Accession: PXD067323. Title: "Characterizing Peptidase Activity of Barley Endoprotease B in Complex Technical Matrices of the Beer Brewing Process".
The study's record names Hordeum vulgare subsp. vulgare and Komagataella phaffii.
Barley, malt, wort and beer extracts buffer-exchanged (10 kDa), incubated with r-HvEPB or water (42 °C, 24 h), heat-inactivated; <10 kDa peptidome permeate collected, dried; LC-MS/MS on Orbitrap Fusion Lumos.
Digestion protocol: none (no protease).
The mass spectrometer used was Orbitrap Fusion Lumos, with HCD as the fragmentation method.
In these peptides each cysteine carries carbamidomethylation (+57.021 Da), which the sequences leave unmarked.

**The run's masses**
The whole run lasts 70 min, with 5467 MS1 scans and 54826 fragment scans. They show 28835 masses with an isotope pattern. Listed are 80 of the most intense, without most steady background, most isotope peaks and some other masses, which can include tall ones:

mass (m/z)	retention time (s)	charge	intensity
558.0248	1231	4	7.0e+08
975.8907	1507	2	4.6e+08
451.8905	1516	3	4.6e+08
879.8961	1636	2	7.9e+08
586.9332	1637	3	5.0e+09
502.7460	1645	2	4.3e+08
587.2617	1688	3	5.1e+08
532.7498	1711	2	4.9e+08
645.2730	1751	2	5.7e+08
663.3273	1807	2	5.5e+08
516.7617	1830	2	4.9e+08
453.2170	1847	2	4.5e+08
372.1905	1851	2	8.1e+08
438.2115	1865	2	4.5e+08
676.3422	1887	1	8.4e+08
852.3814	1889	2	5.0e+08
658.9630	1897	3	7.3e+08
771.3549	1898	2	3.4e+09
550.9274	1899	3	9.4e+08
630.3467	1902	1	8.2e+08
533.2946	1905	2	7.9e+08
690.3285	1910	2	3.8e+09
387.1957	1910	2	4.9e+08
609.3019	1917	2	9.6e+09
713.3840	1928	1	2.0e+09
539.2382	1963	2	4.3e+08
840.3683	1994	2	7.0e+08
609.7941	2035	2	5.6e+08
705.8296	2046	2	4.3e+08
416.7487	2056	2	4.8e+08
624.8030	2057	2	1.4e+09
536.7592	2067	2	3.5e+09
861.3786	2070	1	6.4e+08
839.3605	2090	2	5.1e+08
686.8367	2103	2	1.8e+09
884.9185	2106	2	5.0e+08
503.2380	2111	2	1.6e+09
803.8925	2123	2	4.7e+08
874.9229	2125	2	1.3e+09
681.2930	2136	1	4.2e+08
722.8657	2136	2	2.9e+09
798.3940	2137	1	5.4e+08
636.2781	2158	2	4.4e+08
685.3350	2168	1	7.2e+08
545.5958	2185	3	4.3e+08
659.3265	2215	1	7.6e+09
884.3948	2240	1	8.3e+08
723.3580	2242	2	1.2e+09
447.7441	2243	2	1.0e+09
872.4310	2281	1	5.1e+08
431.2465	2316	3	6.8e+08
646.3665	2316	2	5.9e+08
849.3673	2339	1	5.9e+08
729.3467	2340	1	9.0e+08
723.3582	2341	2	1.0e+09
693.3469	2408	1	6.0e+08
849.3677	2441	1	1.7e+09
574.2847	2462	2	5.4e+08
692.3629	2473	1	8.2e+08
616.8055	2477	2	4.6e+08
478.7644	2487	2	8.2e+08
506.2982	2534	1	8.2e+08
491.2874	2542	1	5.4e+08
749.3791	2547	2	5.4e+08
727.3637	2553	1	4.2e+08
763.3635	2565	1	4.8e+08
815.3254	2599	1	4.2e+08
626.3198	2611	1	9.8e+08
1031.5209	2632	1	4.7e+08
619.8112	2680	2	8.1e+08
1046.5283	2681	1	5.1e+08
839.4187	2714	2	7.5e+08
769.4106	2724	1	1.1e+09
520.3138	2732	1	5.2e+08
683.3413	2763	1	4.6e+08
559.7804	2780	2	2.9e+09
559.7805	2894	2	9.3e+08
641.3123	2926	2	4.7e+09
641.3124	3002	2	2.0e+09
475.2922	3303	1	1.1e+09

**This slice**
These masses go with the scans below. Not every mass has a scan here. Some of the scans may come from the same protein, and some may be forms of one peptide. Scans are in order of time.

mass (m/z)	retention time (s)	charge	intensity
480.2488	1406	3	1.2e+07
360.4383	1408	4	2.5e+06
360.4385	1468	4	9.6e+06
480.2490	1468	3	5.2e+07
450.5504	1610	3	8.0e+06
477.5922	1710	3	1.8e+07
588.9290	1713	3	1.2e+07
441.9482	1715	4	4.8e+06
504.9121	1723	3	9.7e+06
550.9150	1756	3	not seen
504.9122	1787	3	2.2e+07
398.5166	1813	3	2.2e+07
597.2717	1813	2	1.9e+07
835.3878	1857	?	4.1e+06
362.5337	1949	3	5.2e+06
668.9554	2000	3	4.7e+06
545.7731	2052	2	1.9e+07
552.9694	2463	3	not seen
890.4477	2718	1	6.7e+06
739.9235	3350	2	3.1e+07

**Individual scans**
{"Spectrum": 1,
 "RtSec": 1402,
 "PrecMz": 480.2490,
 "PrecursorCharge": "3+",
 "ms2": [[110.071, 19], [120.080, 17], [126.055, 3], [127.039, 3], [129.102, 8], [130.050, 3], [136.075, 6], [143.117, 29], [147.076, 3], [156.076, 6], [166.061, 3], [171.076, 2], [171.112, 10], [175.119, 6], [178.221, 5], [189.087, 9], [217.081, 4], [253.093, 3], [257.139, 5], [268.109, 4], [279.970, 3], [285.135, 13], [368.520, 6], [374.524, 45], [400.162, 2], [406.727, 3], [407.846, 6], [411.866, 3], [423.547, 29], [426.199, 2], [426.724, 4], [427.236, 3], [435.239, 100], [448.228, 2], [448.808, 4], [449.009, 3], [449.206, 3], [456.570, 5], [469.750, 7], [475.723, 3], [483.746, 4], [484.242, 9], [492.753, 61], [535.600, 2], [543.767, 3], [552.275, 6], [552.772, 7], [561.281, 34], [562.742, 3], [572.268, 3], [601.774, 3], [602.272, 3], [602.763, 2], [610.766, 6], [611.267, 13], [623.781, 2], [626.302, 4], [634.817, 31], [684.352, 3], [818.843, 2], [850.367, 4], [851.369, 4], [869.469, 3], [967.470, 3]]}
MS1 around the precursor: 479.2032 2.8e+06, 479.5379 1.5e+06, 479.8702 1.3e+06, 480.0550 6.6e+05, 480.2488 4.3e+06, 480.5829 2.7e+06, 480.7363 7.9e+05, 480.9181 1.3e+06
Interpreted peaks:
  175.119 y1
  406.727 y6(2+)
  869.469 y7
  435.239 y7(2+)
  492.753 y8(2+)
  561.281 y9(2+)
  374.524 y9(3+)
  634.817 y10(2+)
  423.547 y10(3+)
  684.352 y11(2+)
  456.570 y11(3+)
  171.112 b2
  426.724 y7-17(2+)
  967.470 y8-17
  483.746 y8-18(2+)
  484.242 y8-17(2+)
  552.275 y9-18(2+)
  552.772 y9-17(2+)
  626.302 y10-17(2+)
  143.117 a2
  253.093 internal HD
  257.139 internal FH-28
  285.135 internal FH
  400.162 internal FHD
  110.071 H immonium
  120.080 F immonium
Leading candidate: AVFHDGPQQQRR (confidence 0.99)

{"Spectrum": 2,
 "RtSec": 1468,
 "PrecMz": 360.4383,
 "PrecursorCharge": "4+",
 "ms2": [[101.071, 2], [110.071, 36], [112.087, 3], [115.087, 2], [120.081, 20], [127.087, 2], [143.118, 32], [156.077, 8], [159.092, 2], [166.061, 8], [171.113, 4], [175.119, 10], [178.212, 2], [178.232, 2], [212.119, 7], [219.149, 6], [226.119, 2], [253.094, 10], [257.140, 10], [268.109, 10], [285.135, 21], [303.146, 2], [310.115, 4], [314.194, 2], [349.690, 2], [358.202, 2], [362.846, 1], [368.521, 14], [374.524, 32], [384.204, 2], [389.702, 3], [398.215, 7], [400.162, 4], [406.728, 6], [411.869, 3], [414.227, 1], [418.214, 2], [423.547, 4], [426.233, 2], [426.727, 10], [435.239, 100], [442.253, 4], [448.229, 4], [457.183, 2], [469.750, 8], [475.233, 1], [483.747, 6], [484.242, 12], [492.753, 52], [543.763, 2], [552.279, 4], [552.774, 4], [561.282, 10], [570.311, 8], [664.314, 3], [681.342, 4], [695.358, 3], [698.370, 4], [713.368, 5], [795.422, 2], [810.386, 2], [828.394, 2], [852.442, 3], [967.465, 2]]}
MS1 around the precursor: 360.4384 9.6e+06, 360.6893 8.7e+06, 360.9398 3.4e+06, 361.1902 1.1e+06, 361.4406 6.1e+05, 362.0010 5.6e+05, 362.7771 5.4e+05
Same neutral mass as scan 1, at another charge. The peaks in common include scan 1's b2, y1, y6(2+), y7(2+), y8(2+), y9(2+), y9(3+) and y10(3+).
Interpreted peaks:
  175.119 y1
  358.202 y5(2+)
  406.728 y6(2+)
  435.239 y7(2+)
  492.753 y8(2+)
  561.282 y9(2+)
  374.524 y9(3+)
  423.547 y10(3+)
  171.113 b2
  314.194 y2-17
  442.253 y3-17
  570.311 y4-17
  698.370 y5-17
  349.690 y5-17(2+)
  795.422 y6-17
  398.215 y6-17(2+)
  852.442 y7-17
  426.727 y7-17(2+)
  967.465 y8-17
  483.747 y8-18(2+)
  484.242 y8-17(2+)
  552.279 y9-18(2+)
  552.774 y9-17(2+)
  143.118 a2
  226.119 internal PQ
  253.094 internal HD
  257.140 internal FH-28
  285.135 internal FH
  310.115 internal HDG
  384.204 internal VFH
  400.162 internal FHD
  457.183 internal FHDG
  101.071 Q immonium
  110.071 H immonium
  112.087 R-17 immonium
  120.081 F immonium
Leading candidate: AVFHDGPQQQRR (confidence 0.99)

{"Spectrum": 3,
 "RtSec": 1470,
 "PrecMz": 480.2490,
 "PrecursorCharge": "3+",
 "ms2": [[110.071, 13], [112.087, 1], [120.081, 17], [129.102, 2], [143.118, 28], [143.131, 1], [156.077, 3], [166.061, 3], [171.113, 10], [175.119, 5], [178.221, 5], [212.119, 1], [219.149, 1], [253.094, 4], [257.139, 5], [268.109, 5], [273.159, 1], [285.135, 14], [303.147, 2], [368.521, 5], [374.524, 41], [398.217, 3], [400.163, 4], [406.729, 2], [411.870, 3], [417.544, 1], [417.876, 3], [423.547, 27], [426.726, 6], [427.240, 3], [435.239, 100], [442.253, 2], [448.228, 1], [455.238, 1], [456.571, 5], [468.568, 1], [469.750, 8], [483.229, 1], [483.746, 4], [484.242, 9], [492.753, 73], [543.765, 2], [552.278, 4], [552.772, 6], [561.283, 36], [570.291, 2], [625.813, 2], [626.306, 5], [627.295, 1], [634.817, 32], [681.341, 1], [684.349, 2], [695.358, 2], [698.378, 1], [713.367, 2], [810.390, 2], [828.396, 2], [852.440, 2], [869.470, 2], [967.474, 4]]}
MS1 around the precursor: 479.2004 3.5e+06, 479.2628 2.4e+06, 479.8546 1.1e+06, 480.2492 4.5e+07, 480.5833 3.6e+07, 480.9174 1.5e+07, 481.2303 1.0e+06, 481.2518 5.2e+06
The same precursor as scan 1. The peaks in common include scan 1's y7(2+), y8(2+), y9(2+), y9(3+), y10(2+), y10(3+), y11(2+) and y11(3+).
Interpreted peaks:
  175.119 y1
  406.729 y6(2+)
  869.470 y7
  435.239 y7(2+)
  492.753 y8(2+)
  561.283 y9(2+)
  374.524 y9(3+)
  634.817 y10(2+)
  423.547 y10(3+)
  684.349 y11(2+)
  456.571 y11(3+)
  171.113 b2
  455.238 b4
  627.295 b6
  442.253 y3-17
  698.378 y5-17
  398.217 y6-17(2+)
  852.440 y7-17
  426.726 y7-17(2+)
  967.474 y8-17
  483.746 y8-18(2+)
  484.242 y8-17(2+)
  552.278 y9-18(2+)
  552.772 y9-17(2+)
  625.813 y10-18(2+)
  626.306 y10-17(2+)
  143.118 a2
  253.094 internal HD
  257.139 internal FH-28
  285.135 internal FH
  400.163 internal FHD
  110.071 H immonium
  112.087 R-17 immonium
  120.081 F immonium
Leading candidate: AVFHDGPQQQRR (confidence 0.99)

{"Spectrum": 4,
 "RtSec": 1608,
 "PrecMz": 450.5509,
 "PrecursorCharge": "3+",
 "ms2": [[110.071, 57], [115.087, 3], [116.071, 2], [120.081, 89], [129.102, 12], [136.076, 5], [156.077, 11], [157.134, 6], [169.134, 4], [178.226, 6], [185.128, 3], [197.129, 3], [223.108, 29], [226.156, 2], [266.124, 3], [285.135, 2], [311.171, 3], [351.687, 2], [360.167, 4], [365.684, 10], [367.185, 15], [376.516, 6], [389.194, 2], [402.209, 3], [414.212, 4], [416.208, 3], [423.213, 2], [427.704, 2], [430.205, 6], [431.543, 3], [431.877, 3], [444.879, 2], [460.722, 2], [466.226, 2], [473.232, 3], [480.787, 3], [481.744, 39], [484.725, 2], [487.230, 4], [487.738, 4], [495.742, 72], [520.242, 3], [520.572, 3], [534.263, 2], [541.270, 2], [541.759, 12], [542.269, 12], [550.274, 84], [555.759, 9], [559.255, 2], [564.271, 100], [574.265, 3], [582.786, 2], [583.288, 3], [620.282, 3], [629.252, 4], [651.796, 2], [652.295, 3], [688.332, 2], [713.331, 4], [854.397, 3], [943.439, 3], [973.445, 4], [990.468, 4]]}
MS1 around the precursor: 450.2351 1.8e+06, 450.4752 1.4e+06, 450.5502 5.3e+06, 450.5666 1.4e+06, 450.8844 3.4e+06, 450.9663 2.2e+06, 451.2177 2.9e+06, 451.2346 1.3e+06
Interpreted peaks:
  223.108 y2
  360.167 y3
  620.282 y5
  460.722 y8(2+)
  430.205 b4
  574.265 b6
  365.684 b7(2+)
  414.212 b8(2+)
  990.468 b9
  495.742 b9(2+)
  564.271 b10(2+)
  713.331 b7-17
  973.445 b9-17
  487.230 b9-17(2+)
  555.759 b10-17(2+)
  402.209 a4
  444.879 prec-17(3+)
  285.135 internal HF
  110.071 H immonium
  120.081 F immonium
  136.076 Y immonium
Leading candidate: RSGESGRPYHFG (confidence 0.99)

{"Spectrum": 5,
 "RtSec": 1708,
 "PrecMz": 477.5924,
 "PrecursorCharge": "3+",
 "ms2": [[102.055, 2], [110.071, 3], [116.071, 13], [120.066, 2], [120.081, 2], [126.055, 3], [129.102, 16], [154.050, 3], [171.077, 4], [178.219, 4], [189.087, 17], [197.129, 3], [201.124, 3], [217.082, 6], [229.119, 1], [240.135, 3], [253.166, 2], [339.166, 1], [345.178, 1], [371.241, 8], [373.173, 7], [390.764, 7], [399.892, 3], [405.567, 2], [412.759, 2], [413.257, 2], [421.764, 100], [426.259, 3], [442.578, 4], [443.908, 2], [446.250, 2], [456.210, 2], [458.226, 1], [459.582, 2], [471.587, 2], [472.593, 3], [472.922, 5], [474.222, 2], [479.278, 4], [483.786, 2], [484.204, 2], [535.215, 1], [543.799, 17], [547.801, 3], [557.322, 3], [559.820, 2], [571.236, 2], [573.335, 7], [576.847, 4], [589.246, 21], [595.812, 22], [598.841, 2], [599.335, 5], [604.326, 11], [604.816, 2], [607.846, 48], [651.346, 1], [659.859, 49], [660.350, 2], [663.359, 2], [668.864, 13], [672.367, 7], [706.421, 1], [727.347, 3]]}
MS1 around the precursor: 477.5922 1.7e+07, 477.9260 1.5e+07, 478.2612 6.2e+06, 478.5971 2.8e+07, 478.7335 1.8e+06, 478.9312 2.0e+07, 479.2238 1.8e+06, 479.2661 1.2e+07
Interpreted peaks:
  120.066 y1
  573.335 y5
  421.764 y7(2+)
  479.278 y8(2+)
  543.799 y9(2+)
  607.846 y10(2+)
  405.567 y10(3+)
  672.367 y11(2+)
  217.082 b2
  345.178 b3
  474.222 b4
  589.246 b5
  102.055 y1-18
  412.759 y7-18(2+)
  598.841 y10-18(2+)
  599.335 y10-17(2+)
  663.359 y11-18(2+)
  456.210 b4-18
  571.236 b5-18
  189.087 a2
  471.587 prec-18(3+)
  201.124 internal SL
  229.119 internal DI
  373.173 internal KED
Leading candidate: SEKEDIRPRSLT (confidence 0.99)

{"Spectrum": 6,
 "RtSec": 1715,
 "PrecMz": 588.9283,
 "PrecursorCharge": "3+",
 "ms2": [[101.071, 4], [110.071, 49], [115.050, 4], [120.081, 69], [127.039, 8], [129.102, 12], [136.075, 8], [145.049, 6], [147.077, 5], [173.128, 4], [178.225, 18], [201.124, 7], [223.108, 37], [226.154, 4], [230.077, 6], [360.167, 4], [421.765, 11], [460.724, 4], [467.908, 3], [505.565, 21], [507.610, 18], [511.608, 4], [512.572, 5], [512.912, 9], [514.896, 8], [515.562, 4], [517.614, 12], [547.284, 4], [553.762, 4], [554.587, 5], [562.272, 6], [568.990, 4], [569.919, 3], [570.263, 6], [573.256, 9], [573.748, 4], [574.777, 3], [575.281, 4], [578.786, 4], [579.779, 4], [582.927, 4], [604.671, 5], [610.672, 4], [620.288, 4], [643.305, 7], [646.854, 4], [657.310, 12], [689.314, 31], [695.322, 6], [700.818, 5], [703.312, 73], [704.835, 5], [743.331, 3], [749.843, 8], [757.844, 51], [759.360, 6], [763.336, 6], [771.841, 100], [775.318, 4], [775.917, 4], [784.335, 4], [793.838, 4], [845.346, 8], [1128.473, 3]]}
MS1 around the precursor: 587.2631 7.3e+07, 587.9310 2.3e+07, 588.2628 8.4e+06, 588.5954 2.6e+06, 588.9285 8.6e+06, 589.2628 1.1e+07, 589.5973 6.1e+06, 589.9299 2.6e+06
Against scan 4, the neutral mass is about 415.13 Da heavier. Shared peaks include scan 4's y2, y3, y5 and y8(2+). Shifted by that mass, divided by the ion's charge: scan 4's b4 to 845.346 (b9 here), b7(2+) to 573.256 (b12(2+) here), b9(2+) to 703.312 (b14(2+) here), b10(2+) to 771.841 (b15(2+) here).
Interpreted peaks:
  223.108 y2
  360.167 y3
  620.288 y5
  460.724 y8(2+)
  553.762 y10(2+)
  512.572 y14(3+)
  569.919 y16(3+)
  115.050 b2
  230.077 b3
  845.346 b9
  573.256 b12(2+)
  703.312 b14(2+)
  771.841 b15(2+)
  759.360 y6-17
  695.322 y13-17(2+)
  1128.473 b12-17
  763.336 b15-17(2+)
  582.927 prec-18(3+)
  110.071 H immonium
  120.081 F immonium
  136.075 Y immonium
Leading candidate: GGDEGRSGESGRPYHFG (confidence 0.90)

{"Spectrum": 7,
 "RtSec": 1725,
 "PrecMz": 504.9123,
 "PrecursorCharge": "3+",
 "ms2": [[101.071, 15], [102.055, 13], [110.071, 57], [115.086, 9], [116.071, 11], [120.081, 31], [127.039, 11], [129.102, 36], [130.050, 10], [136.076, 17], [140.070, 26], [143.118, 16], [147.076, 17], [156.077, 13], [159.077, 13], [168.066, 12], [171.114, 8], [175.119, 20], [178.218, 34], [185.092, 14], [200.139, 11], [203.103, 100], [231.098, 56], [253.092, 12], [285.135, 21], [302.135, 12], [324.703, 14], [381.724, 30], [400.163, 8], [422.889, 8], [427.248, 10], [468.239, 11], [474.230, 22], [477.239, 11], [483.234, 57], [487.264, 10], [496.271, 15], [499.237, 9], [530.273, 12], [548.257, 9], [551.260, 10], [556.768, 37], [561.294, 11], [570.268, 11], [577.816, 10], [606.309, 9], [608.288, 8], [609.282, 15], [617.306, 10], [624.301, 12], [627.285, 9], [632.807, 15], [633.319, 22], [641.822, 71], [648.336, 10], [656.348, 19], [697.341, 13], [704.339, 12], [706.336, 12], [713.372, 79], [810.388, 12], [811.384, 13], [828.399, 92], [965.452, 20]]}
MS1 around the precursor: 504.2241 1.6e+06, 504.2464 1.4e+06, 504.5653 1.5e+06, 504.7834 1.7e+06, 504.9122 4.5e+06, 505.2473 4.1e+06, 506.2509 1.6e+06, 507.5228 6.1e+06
Interpreted peaks:
  175.119 y1
  656.348 y5
  713.372 y6
  828.399 y7
  965.452 y8
  483.234 y8(2+)
  556.768 y9(2+)
  606.309 y10(2+)
  641.822 y11(2+)
  706.336 y12(2+)
  231.098 b2
  302.135 b3
  810.388 y7-18
  811.384 y7-17
  474.230 y8-18(2+)
  548.257 y9-17(2+)
  632.807 y11-18(2+)
  697.341 y12-18(2+)
  203.103 a2
  499.237 prec-17(3+)
  143.118 internal AV-28
  171.114 internal AV
  253.092 internal HD
  285.135 internal FH
  400.163 internal FHD
  101.071 Q immonium
  102.055 E immonium
  110.071 H immonium
  120.081 F immonium
Leading candidate: TEAVFHDGPQQQR (confidence 0.99)

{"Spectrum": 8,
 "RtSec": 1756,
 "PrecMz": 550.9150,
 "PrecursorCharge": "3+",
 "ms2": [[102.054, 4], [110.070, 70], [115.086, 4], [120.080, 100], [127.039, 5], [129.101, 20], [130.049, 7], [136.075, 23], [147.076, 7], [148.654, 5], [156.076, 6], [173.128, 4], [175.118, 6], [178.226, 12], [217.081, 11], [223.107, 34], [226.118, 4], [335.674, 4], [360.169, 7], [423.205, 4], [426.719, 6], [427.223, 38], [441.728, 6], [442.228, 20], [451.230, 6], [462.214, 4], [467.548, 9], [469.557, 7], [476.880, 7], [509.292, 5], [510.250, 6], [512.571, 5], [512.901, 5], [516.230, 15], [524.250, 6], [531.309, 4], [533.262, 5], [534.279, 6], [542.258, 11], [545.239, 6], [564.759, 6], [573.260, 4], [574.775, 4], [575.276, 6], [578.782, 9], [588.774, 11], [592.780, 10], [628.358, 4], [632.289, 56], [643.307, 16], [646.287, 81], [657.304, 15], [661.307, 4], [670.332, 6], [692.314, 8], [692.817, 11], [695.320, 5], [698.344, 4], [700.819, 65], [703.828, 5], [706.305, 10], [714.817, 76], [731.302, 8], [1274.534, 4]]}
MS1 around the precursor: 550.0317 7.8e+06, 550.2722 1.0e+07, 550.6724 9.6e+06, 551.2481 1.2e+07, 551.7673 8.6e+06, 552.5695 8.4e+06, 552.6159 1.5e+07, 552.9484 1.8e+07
Relative to scan 6, this peptide measures about 114.04 Da lighter. The peaks in common include that scan's y2, y3 and y14(3+). Moved by the same mass, divided by the ion's charge: that scan's b9 to 731.302 (b7 here), b12(2+) to 516.230 (b10(2+) here), b14(2+) to 646.287 (b12(2+) here), b15(2+) to 714.817 (b13(2+) here).
Interpreted peaks:
  223.107 y2
  360.169 y3
  703.828 y13(2+)
  469.557 y13(3+)
  512.571 y14(3+)
  545.239 b5
  731.302 b7
  516.230 b10(2+)
  564.759 b11(2+)
  646.287 b12(2+)
  714.817 b13(2+)
  695.320 y13-17(2+)
  1274.534 b12-17
  706.305 b13-17(2+)
  217.081 a2
  102.054 E immonium
  110.070 H immonium
  120.080 F immonium
  136.075 Y immonium
  512.901 y14(3+) isotope
Leading candidate: DEGRSGESGRPYHFG (confidence 0.99)

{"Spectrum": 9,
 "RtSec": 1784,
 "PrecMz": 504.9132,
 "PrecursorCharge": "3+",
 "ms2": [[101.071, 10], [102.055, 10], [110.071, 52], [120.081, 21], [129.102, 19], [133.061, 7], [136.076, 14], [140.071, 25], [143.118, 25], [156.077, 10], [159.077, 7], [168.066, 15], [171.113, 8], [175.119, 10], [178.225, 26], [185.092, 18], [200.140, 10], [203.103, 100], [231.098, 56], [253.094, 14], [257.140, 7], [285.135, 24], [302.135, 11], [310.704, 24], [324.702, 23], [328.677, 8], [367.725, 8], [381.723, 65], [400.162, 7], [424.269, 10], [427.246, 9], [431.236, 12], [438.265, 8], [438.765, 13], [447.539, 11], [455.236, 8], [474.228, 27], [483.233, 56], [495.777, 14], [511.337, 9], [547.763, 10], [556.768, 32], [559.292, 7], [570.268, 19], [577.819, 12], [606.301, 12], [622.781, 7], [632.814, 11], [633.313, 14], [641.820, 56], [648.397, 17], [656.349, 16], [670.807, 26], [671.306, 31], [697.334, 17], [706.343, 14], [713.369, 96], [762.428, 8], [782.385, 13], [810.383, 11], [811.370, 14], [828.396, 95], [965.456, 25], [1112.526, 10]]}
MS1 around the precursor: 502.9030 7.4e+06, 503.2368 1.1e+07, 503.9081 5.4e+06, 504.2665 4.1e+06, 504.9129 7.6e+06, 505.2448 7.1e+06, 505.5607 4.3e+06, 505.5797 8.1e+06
Same precursor as scan 7. Recurring here: that scan's y6, y7, y8, y8(2+), y9(2+), y10(2+), y11(2+) and y12(2+).
Interpreted peaks:
  175.119 y1
  431.236 y3
  559.292 y4
  656.349 y5
  328.677 y5(2+)
  713.369 y6
  828.396 y7
  965.456 y8
  483.233 y8(2+)
  1112.526 y9
  556.768 y9(2+)
  606.301 y10(2+)
  641.820 y11(2+)
  706.343 y12(2+)
  231.098 b2
  302.135 b3
  810.383 y7-18
  811.370 y7-17
  474.228 y8-18(2+)
  547.763 y9-18(2+)
  632.814 y11-18(2+)
  697.334 y12-18(2+)
  203.103 a2
  143.118 internal AV-28
  171.113 internal AV
  253.094 internal HD
  257.140 internal FH-28
  285.135 internal FH
  400.162 internal FHD
  101.071 Q immonium
  102.055 E immonium
  110.071 H immonium
  120.081 F immonium
  633.313 y11-18(2+) isotope
Leading candidate: TEAVFHDGPQQQR (confidence 0.99)

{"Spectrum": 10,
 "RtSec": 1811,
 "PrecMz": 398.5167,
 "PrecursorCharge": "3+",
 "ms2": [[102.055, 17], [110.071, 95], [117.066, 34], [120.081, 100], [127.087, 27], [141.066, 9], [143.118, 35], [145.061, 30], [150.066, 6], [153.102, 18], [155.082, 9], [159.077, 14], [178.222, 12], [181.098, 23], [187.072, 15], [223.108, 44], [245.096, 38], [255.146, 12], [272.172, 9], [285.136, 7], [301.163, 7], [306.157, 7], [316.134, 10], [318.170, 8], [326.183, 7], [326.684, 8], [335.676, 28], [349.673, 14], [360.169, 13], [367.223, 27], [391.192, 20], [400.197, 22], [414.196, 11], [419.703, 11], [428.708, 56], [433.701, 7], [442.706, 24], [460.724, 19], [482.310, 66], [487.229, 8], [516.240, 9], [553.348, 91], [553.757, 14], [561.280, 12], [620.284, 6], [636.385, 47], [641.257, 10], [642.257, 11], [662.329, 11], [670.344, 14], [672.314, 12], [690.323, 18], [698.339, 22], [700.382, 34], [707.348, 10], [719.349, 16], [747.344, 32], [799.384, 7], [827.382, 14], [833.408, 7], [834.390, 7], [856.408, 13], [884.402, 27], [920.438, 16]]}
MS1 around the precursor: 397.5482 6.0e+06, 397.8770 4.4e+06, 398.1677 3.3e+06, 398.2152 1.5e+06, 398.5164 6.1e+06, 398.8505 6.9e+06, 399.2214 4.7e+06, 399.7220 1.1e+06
Compared with scan 4, this peptide measures about 156.10 Da lighter. Recurring here: scan 4's y2, y3, y5 and y8(2+).
Interpreted peaks:
  223.108 y2
  360.169 y3
  620.284 y5
  833.408 y7
  920.438 y8
  460.724 y8(2+)
  553.757 y10(2+)
  145.061 b2
  516.240 y9-18(2+)
  117.066 a2
  301.163 internal SGR
  102.055 E immonium
  110.071 H immonium
  120.081 F immonium
Leading candidate: SGESGRPYHFG (confidence 0.98)

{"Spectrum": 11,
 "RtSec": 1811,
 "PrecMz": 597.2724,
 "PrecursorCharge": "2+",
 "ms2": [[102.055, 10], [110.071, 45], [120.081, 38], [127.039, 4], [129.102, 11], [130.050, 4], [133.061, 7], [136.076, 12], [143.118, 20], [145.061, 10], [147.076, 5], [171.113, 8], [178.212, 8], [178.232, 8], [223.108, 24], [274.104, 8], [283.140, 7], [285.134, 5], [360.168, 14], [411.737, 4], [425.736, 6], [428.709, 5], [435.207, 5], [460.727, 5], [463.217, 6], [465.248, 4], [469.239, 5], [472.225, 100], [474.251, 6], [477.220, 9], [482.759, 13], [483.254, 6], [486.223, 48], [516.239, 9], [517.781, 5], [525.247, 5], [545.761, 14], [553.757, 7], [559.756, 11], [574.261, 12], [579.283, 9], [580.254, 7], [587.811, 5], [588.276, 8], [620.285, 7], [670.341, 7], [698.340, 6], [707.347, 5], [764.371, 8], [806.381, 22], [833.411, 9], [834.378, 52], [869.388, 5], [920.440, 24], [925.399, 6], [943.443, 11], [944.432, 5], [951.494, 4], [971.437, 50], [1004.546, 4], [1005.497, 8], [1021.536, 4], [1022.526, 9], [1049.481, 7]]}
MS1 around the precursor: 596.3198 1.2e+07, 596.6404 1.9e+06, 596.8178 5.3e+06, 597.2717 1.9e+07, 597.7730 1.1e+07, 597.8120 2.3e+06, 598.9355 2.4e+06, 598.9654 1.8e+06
Same neutral mass as scan 10, in a different charge state and at about the same time. Recurring here: that scan's b2, y2, y3, y5, y7, y8, y8(2+) and y10(2+).
Interpreted peaks:
  223.108 y2
  360.168 y3
  620.285 y5
  833.411 y7
  920.440 y8
  460.727 y8(2+)
  1049.481 y9
  525.247 y9(2+)
  553.757 y10(2+)
  145.061 b2
  274.104 b3
  574.261 b6
  834.378 b8
  971.437 b9
  486.223 b9(2+)
  559.756 b10(2+)
  516.239 y9-18(2+)
  477.220 b9-18(2+)
  806.381 a8
  943.443 a9
  285.134 internal HF
  474.251 internal GRPY
  102.055 E immonium
  110.071 H immonium
  120.081 F immonium
  136.076 Y immonium
Leading candidate: SGESGRPYHFG (confidence 0.98)

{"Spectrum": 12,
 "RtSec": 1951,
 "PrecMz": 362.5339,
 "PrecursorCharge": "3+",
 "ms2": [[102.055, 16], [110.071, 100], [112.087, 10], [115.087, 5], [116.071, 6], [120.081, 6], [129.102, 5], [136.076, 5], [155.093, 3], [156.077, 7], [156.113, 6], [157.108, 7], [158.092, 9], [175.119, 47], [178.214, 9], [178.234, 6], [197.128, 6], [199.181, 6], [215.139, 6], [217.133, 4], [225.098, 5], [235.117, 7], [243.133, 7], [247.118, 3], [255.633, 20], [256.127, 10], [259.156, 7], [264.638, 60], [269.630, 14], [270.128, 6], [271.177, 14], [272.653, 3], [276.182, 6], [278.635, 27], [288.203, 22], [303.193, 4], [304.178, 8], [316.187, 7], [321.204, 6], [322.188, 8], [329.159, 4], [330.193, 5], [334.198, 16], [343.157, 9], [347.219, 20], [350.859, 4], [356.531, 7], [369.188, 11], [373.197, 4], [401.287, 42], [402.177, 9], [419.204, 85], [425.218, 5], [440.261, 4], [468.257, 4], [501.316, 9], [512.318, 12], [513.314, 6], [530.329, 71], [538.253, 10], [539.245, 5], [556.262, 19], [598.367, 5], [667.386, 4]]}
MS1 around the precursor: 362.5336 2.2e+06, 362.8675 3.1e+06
Interpreted peaks:
  175.119 y1
  288.203 y2
  401.287 y3
  530.329 y4
  667.386 y5
  334.198 y5(2+)
  304.178 b2
  419.204 b3
  556.262 b4
  278.635 b4(2+)
  343.157 b5(2+)
  157.108 y1-18
  158.092 y1-17
  271.177 y2-17
  512.318 y4-18
  402.177 b3-17
  538.253 b4-18
  269.630 b4-18(2+)
  276.182 a2
  356.531 prec-18(3+)
  215.139 internal EL-28
  243.133 internal EL
  102.055 E immonium
  110.071 H immonium
  112.087 R-17 immonium
  120.081 F immonium
Leading candidate: RFDHELIR (confidence 0.95)

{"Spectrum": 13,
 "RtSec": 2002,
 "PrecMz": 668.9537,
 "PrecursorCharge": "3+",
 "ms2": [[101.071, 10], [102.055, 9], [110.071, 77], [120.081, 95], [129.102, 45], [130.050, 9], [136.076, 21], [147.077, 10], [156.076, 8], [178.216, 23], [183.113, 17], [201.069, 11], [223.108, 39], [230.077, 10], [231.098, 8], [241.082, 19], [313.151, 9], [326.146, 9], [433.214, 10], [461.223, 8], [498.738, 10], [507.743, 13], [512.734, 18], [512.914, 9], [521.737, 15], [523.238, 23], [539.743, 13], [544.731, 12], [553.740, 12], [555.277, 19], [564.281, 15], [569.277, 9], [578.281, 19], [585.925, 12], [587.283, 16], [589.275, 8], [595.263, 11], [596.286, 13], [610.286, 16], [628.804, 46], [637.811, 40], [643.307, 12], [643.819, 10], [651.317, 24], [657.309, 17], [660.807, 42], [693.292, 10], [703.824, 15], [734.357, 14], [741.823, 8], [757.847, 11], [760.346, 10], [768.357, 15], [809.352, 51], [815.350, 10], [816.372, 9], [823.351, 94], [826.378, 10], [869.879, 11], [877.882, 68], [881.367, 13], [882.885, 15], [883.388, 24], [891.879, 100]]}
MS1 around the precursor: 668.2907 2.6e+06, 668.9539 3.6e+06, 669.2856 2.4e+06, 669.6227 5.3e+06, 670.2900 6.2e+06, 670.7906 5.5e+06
Compared with scan 6, the neutral mass is about 240.08 Da heavier. Recurring here: scan 6's y2. Shifted by that mass, divided by the ion's charge: scan 6's b12(2+) to 693.292 (b14(2+) here), b14(2+) to 823.351 (b16(2+) here), b15(2+) to 891.879 (b17(2+) here).
Interpreted peaks:
  223.108 y2
  523.238 y4
  703.824 y13(2+)
  768.357 y14(2+)
  882.885 y17(2+)
  241.082 b2
  693.292 b14(2+)
  741.823 b15(2+)
  823.351 b16(2+)
  891.879 b17(2+)
  816.372 y7-17
  230.077 internal GGD
  101.071 Q immonium
  102.055 E immonium
  110.071 H immonium
  120.081 F immonium
  136.076 Y immonium
  883.388 y17(2+) isotope
Leading candidate: (pyro)-QEGGDEGRSGESGRPYHFG (confidence 0.90)

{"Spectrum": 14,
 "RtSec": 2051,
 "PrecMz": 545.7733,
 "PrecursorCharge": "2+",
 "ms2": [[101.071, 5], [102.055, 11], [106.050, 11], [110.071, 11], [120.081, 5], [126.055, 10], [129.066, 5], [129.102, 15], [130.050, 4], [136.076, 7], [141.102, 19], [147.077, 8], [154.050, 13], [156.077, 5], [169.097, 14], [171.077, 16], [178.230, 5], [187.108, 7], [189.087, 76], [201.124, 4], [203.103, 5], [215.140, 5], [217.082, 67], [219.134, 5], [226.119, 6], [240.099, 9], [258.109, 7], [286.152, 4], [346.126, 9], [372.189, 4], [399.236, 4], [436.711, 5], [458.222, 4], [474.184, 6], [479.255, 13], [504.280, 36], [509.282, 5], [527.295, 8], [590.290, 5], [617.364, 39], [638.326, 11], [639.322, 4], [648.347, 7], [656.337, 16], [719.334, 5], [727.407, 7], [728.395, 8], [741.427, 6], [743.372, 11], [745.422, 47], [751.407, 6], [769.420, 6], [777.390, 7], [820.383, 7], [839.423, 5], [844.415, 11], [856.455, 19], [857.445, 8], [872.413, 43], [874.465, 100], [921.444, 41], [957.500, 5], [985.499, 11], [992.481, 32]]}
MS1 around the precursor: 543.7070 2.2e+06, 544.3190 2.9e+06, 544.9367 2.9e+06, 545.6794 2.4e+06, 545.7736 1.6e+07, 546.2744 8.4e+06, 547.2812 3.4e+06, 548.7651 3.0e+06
Interpreted peaks:
  106.050 y1
  219.134 y2
  504.280 y4
  617.364 y5
  745.422 y6
  874.465 y7
  217.082 b2
  346.126 b3
  474.184 b4
  743.372 b6
  372.189 b6(2+)
  872.413 b7
  436.711 b7(2+)
  985.499 b8
  201.124 y2-18
  727.407 y6-18
  728.395 y6-17
  856.455 y7-18
  857.445 y7-17
  189.087 a2
  844.415 a7
  957.500 a8
  240.099 internal EQ-18
  258.109 internal EQ
  286.152 internal RE
  399.236 internal IRE
  527.295 internal EQIR
  101.071 Q immonium
  102.055 E immonium
Leading candidate: SEEQIRELS (confidence 0.98)

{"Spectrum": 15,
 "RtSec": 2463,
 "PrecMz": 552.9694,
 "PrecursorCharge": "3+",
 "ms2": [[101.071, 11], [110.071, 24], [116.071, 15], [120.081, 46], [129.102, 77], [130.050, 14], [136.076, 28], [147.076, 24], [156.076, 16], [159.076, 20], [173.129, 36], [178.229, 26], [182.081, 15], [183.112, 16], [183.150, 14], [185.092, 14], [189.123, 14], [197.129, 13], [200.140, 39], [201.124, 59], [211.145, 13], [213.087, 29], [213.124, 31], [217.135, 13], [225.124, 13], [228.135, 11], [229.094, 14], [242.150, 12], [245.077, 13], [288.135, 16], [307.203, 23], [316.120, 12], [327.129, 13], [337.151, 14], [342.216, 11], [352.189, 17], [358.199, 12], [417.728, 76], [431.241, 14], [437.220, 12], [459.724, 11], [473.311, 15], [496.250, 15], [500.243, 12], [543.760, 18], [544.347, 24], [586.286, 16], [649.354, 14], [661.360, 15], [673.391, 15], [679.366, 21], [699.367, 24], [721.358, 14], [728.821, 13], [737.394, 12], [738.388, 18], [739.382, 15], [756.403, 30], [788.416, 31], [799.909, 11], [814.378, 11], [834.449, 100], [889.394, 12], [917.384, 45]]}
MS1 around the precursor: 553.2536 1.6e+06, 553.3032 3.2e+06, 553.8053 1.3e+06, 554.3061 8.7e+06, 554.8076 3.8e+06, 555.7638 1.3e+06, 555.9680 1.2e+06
Interpreted peaks:
  473.311 y5
  544.347 y6
  673.391 y7
  788.416 y8
  229.094 b3
  500.243 b6
  756.403 b8
  738.388 b8-18
  739.382 b8-17
  101.071 Q immonium
Leading candidate: GGNSALKQLDEAAKALA (confidence 0.90)

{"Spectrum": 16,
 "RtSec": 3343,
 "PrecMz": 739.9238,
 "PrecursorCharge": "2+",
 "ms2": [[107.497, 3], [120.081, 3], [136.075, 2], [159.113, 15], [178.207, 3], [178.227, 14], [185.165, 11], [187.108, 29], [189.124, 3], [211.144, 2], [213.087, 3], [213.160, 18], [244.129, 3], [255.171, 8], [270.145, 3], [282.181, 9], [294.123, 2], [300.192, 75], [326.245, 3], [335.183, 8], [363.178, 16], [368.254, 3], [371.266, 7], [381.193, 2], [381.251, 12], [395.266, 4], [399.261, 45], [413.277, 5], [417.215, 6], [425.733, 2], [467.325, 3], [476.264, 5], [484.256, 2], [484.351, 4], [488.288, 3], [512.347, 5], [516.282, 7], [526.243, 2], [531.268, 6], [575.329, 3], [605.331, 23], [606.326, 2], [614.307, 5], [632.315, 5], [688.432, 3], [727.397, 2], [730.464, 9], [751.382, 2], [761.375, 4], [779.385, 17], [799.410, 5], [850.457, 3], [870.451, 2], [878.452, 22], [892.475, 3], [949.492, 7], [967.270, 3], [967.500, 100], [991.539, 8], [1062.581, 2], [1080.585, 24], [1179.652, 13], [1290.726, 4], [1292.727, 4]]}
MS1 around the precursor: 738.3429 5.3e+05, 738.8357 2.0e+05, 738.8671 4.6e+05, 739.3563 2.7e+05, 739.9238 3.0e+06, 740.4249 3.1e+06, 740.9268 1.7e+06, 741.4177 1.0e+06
Interpreted peaks:
  189.124 y2
  605.331 y6
  799.410 y8
  870.451 y9
  967.500 y10
  484.256 y10(2+)
  1080.585 y11
  1179.652 y12
  1292.727 y13
  187.108 b2
  300.192 b3
  399.261 b4
  512.347 b5
  1290.726 b13
  949.492 y10-18
  1062.581 y11-18
  282.181 b3-18
  381.251 b4-18
  159.113 a2
  371.266 a4
  484.351 a5
  185.165 internal VI-28
  211.144 internal LP
  213.160 internal VI
  270.145 internal PAT
  326.245 internal IVL
  363.178 internal PAGH
  417.215 internal PATF
  516.282 internal PATFV
  531.268 internal PAGHPA
  120.081 F immonium
Leading candidate: SVIVLPAGHPATFVA (confidence 0.99)

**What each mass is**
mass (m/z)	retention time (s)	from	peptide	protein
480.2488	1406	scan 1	AVFHDGPQQQRR	Cupin type-1 domain-containing protein (A0A8I7BA12)
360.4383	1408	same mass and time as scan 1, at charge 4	AVFHDGPQQQRR	Cupin type-1 domain-containing protein (A0A8I7BA12)
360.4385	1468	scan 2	AVFHDGPQQQRR	Cupin type-1 domain-containing protein (A0A8I7BA12)
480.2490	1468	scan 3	AVFHDGPQQQRR	Cupin type-1 domain-containing protein (A0A8I7BA12)
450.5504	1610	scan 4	RSGESGRPYHFG	Cupin type-1 domain-containing protein (A0A8I7BA12)
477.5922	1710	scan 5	SEKEDIRPRSLT	Cupin type-1 domain-containing protein (A0A8I7BA12)
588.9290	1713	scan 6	GGDEGRSGESGRPYHFG	Cupin type-1 domain-containing protein (A0A8I7BA12)
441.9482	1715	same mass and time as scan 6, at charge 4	GGDEGRSGESGRPYHFG	Cupin type-1 domain-containing protein (A0A8I7BA12)
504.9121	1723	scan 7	TEAVFHDGPQQQR	Cupin type-1 domain-containing protein (A0A8I7BA12)
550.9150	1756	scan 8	DEGRSGESGRPYHFG	Cupin type-1 domain-containing protein (A0A8I7BA12)
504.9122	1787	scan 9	TEAVFHDGPQQQR	Cupin type-1 domain-containing protein (A0A8I7BA12)
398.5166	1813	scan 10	SGESGRPYHFG	Cupin type-1 domain-containing protein (A0A8I7BA12)
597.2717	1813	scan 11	SGESGRPYHFG	Cupin type-1 domain-containing protein (A0A8I7BA12)
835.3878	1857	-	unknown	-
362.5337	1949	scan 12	RFDHELIR	Cupin type-1 domain-containing protein (A0A8I7BA12)
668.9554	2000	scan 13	(pyro)-QEGGDEGRSGESGRPYHFG	Cupin type-1 domain-containing protein (A0A8I7BA12)
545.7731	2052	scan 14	SEEQIRELS	Cupin type-1 domain-containing protein (A0A8I7BA12)
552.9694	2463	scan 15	GGNSALKQLDEAAKALA	Cupin type-1 domain-containing protein (A0A8I7BA12)
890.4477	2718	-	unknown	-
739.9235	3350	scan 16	SVIVLPAGHPATFVA	Cupin type-1 domain-containing protein (A0A8I7BA12)

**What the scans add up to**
- Scans 1, 2, 3, 4, 5, 6, 7, 8, 9, 10, 11, 12, 13, 14, 15 and 16: 12 peptides of Cupin type-1 domain-containing protein (LOC123452650, A0A8I7BA12, Hordeum vulgare). These scans cover residues 60-78, 98-105, 253-261, 281-292, 412-426, 451-467 and 484-497 of its 502 residues.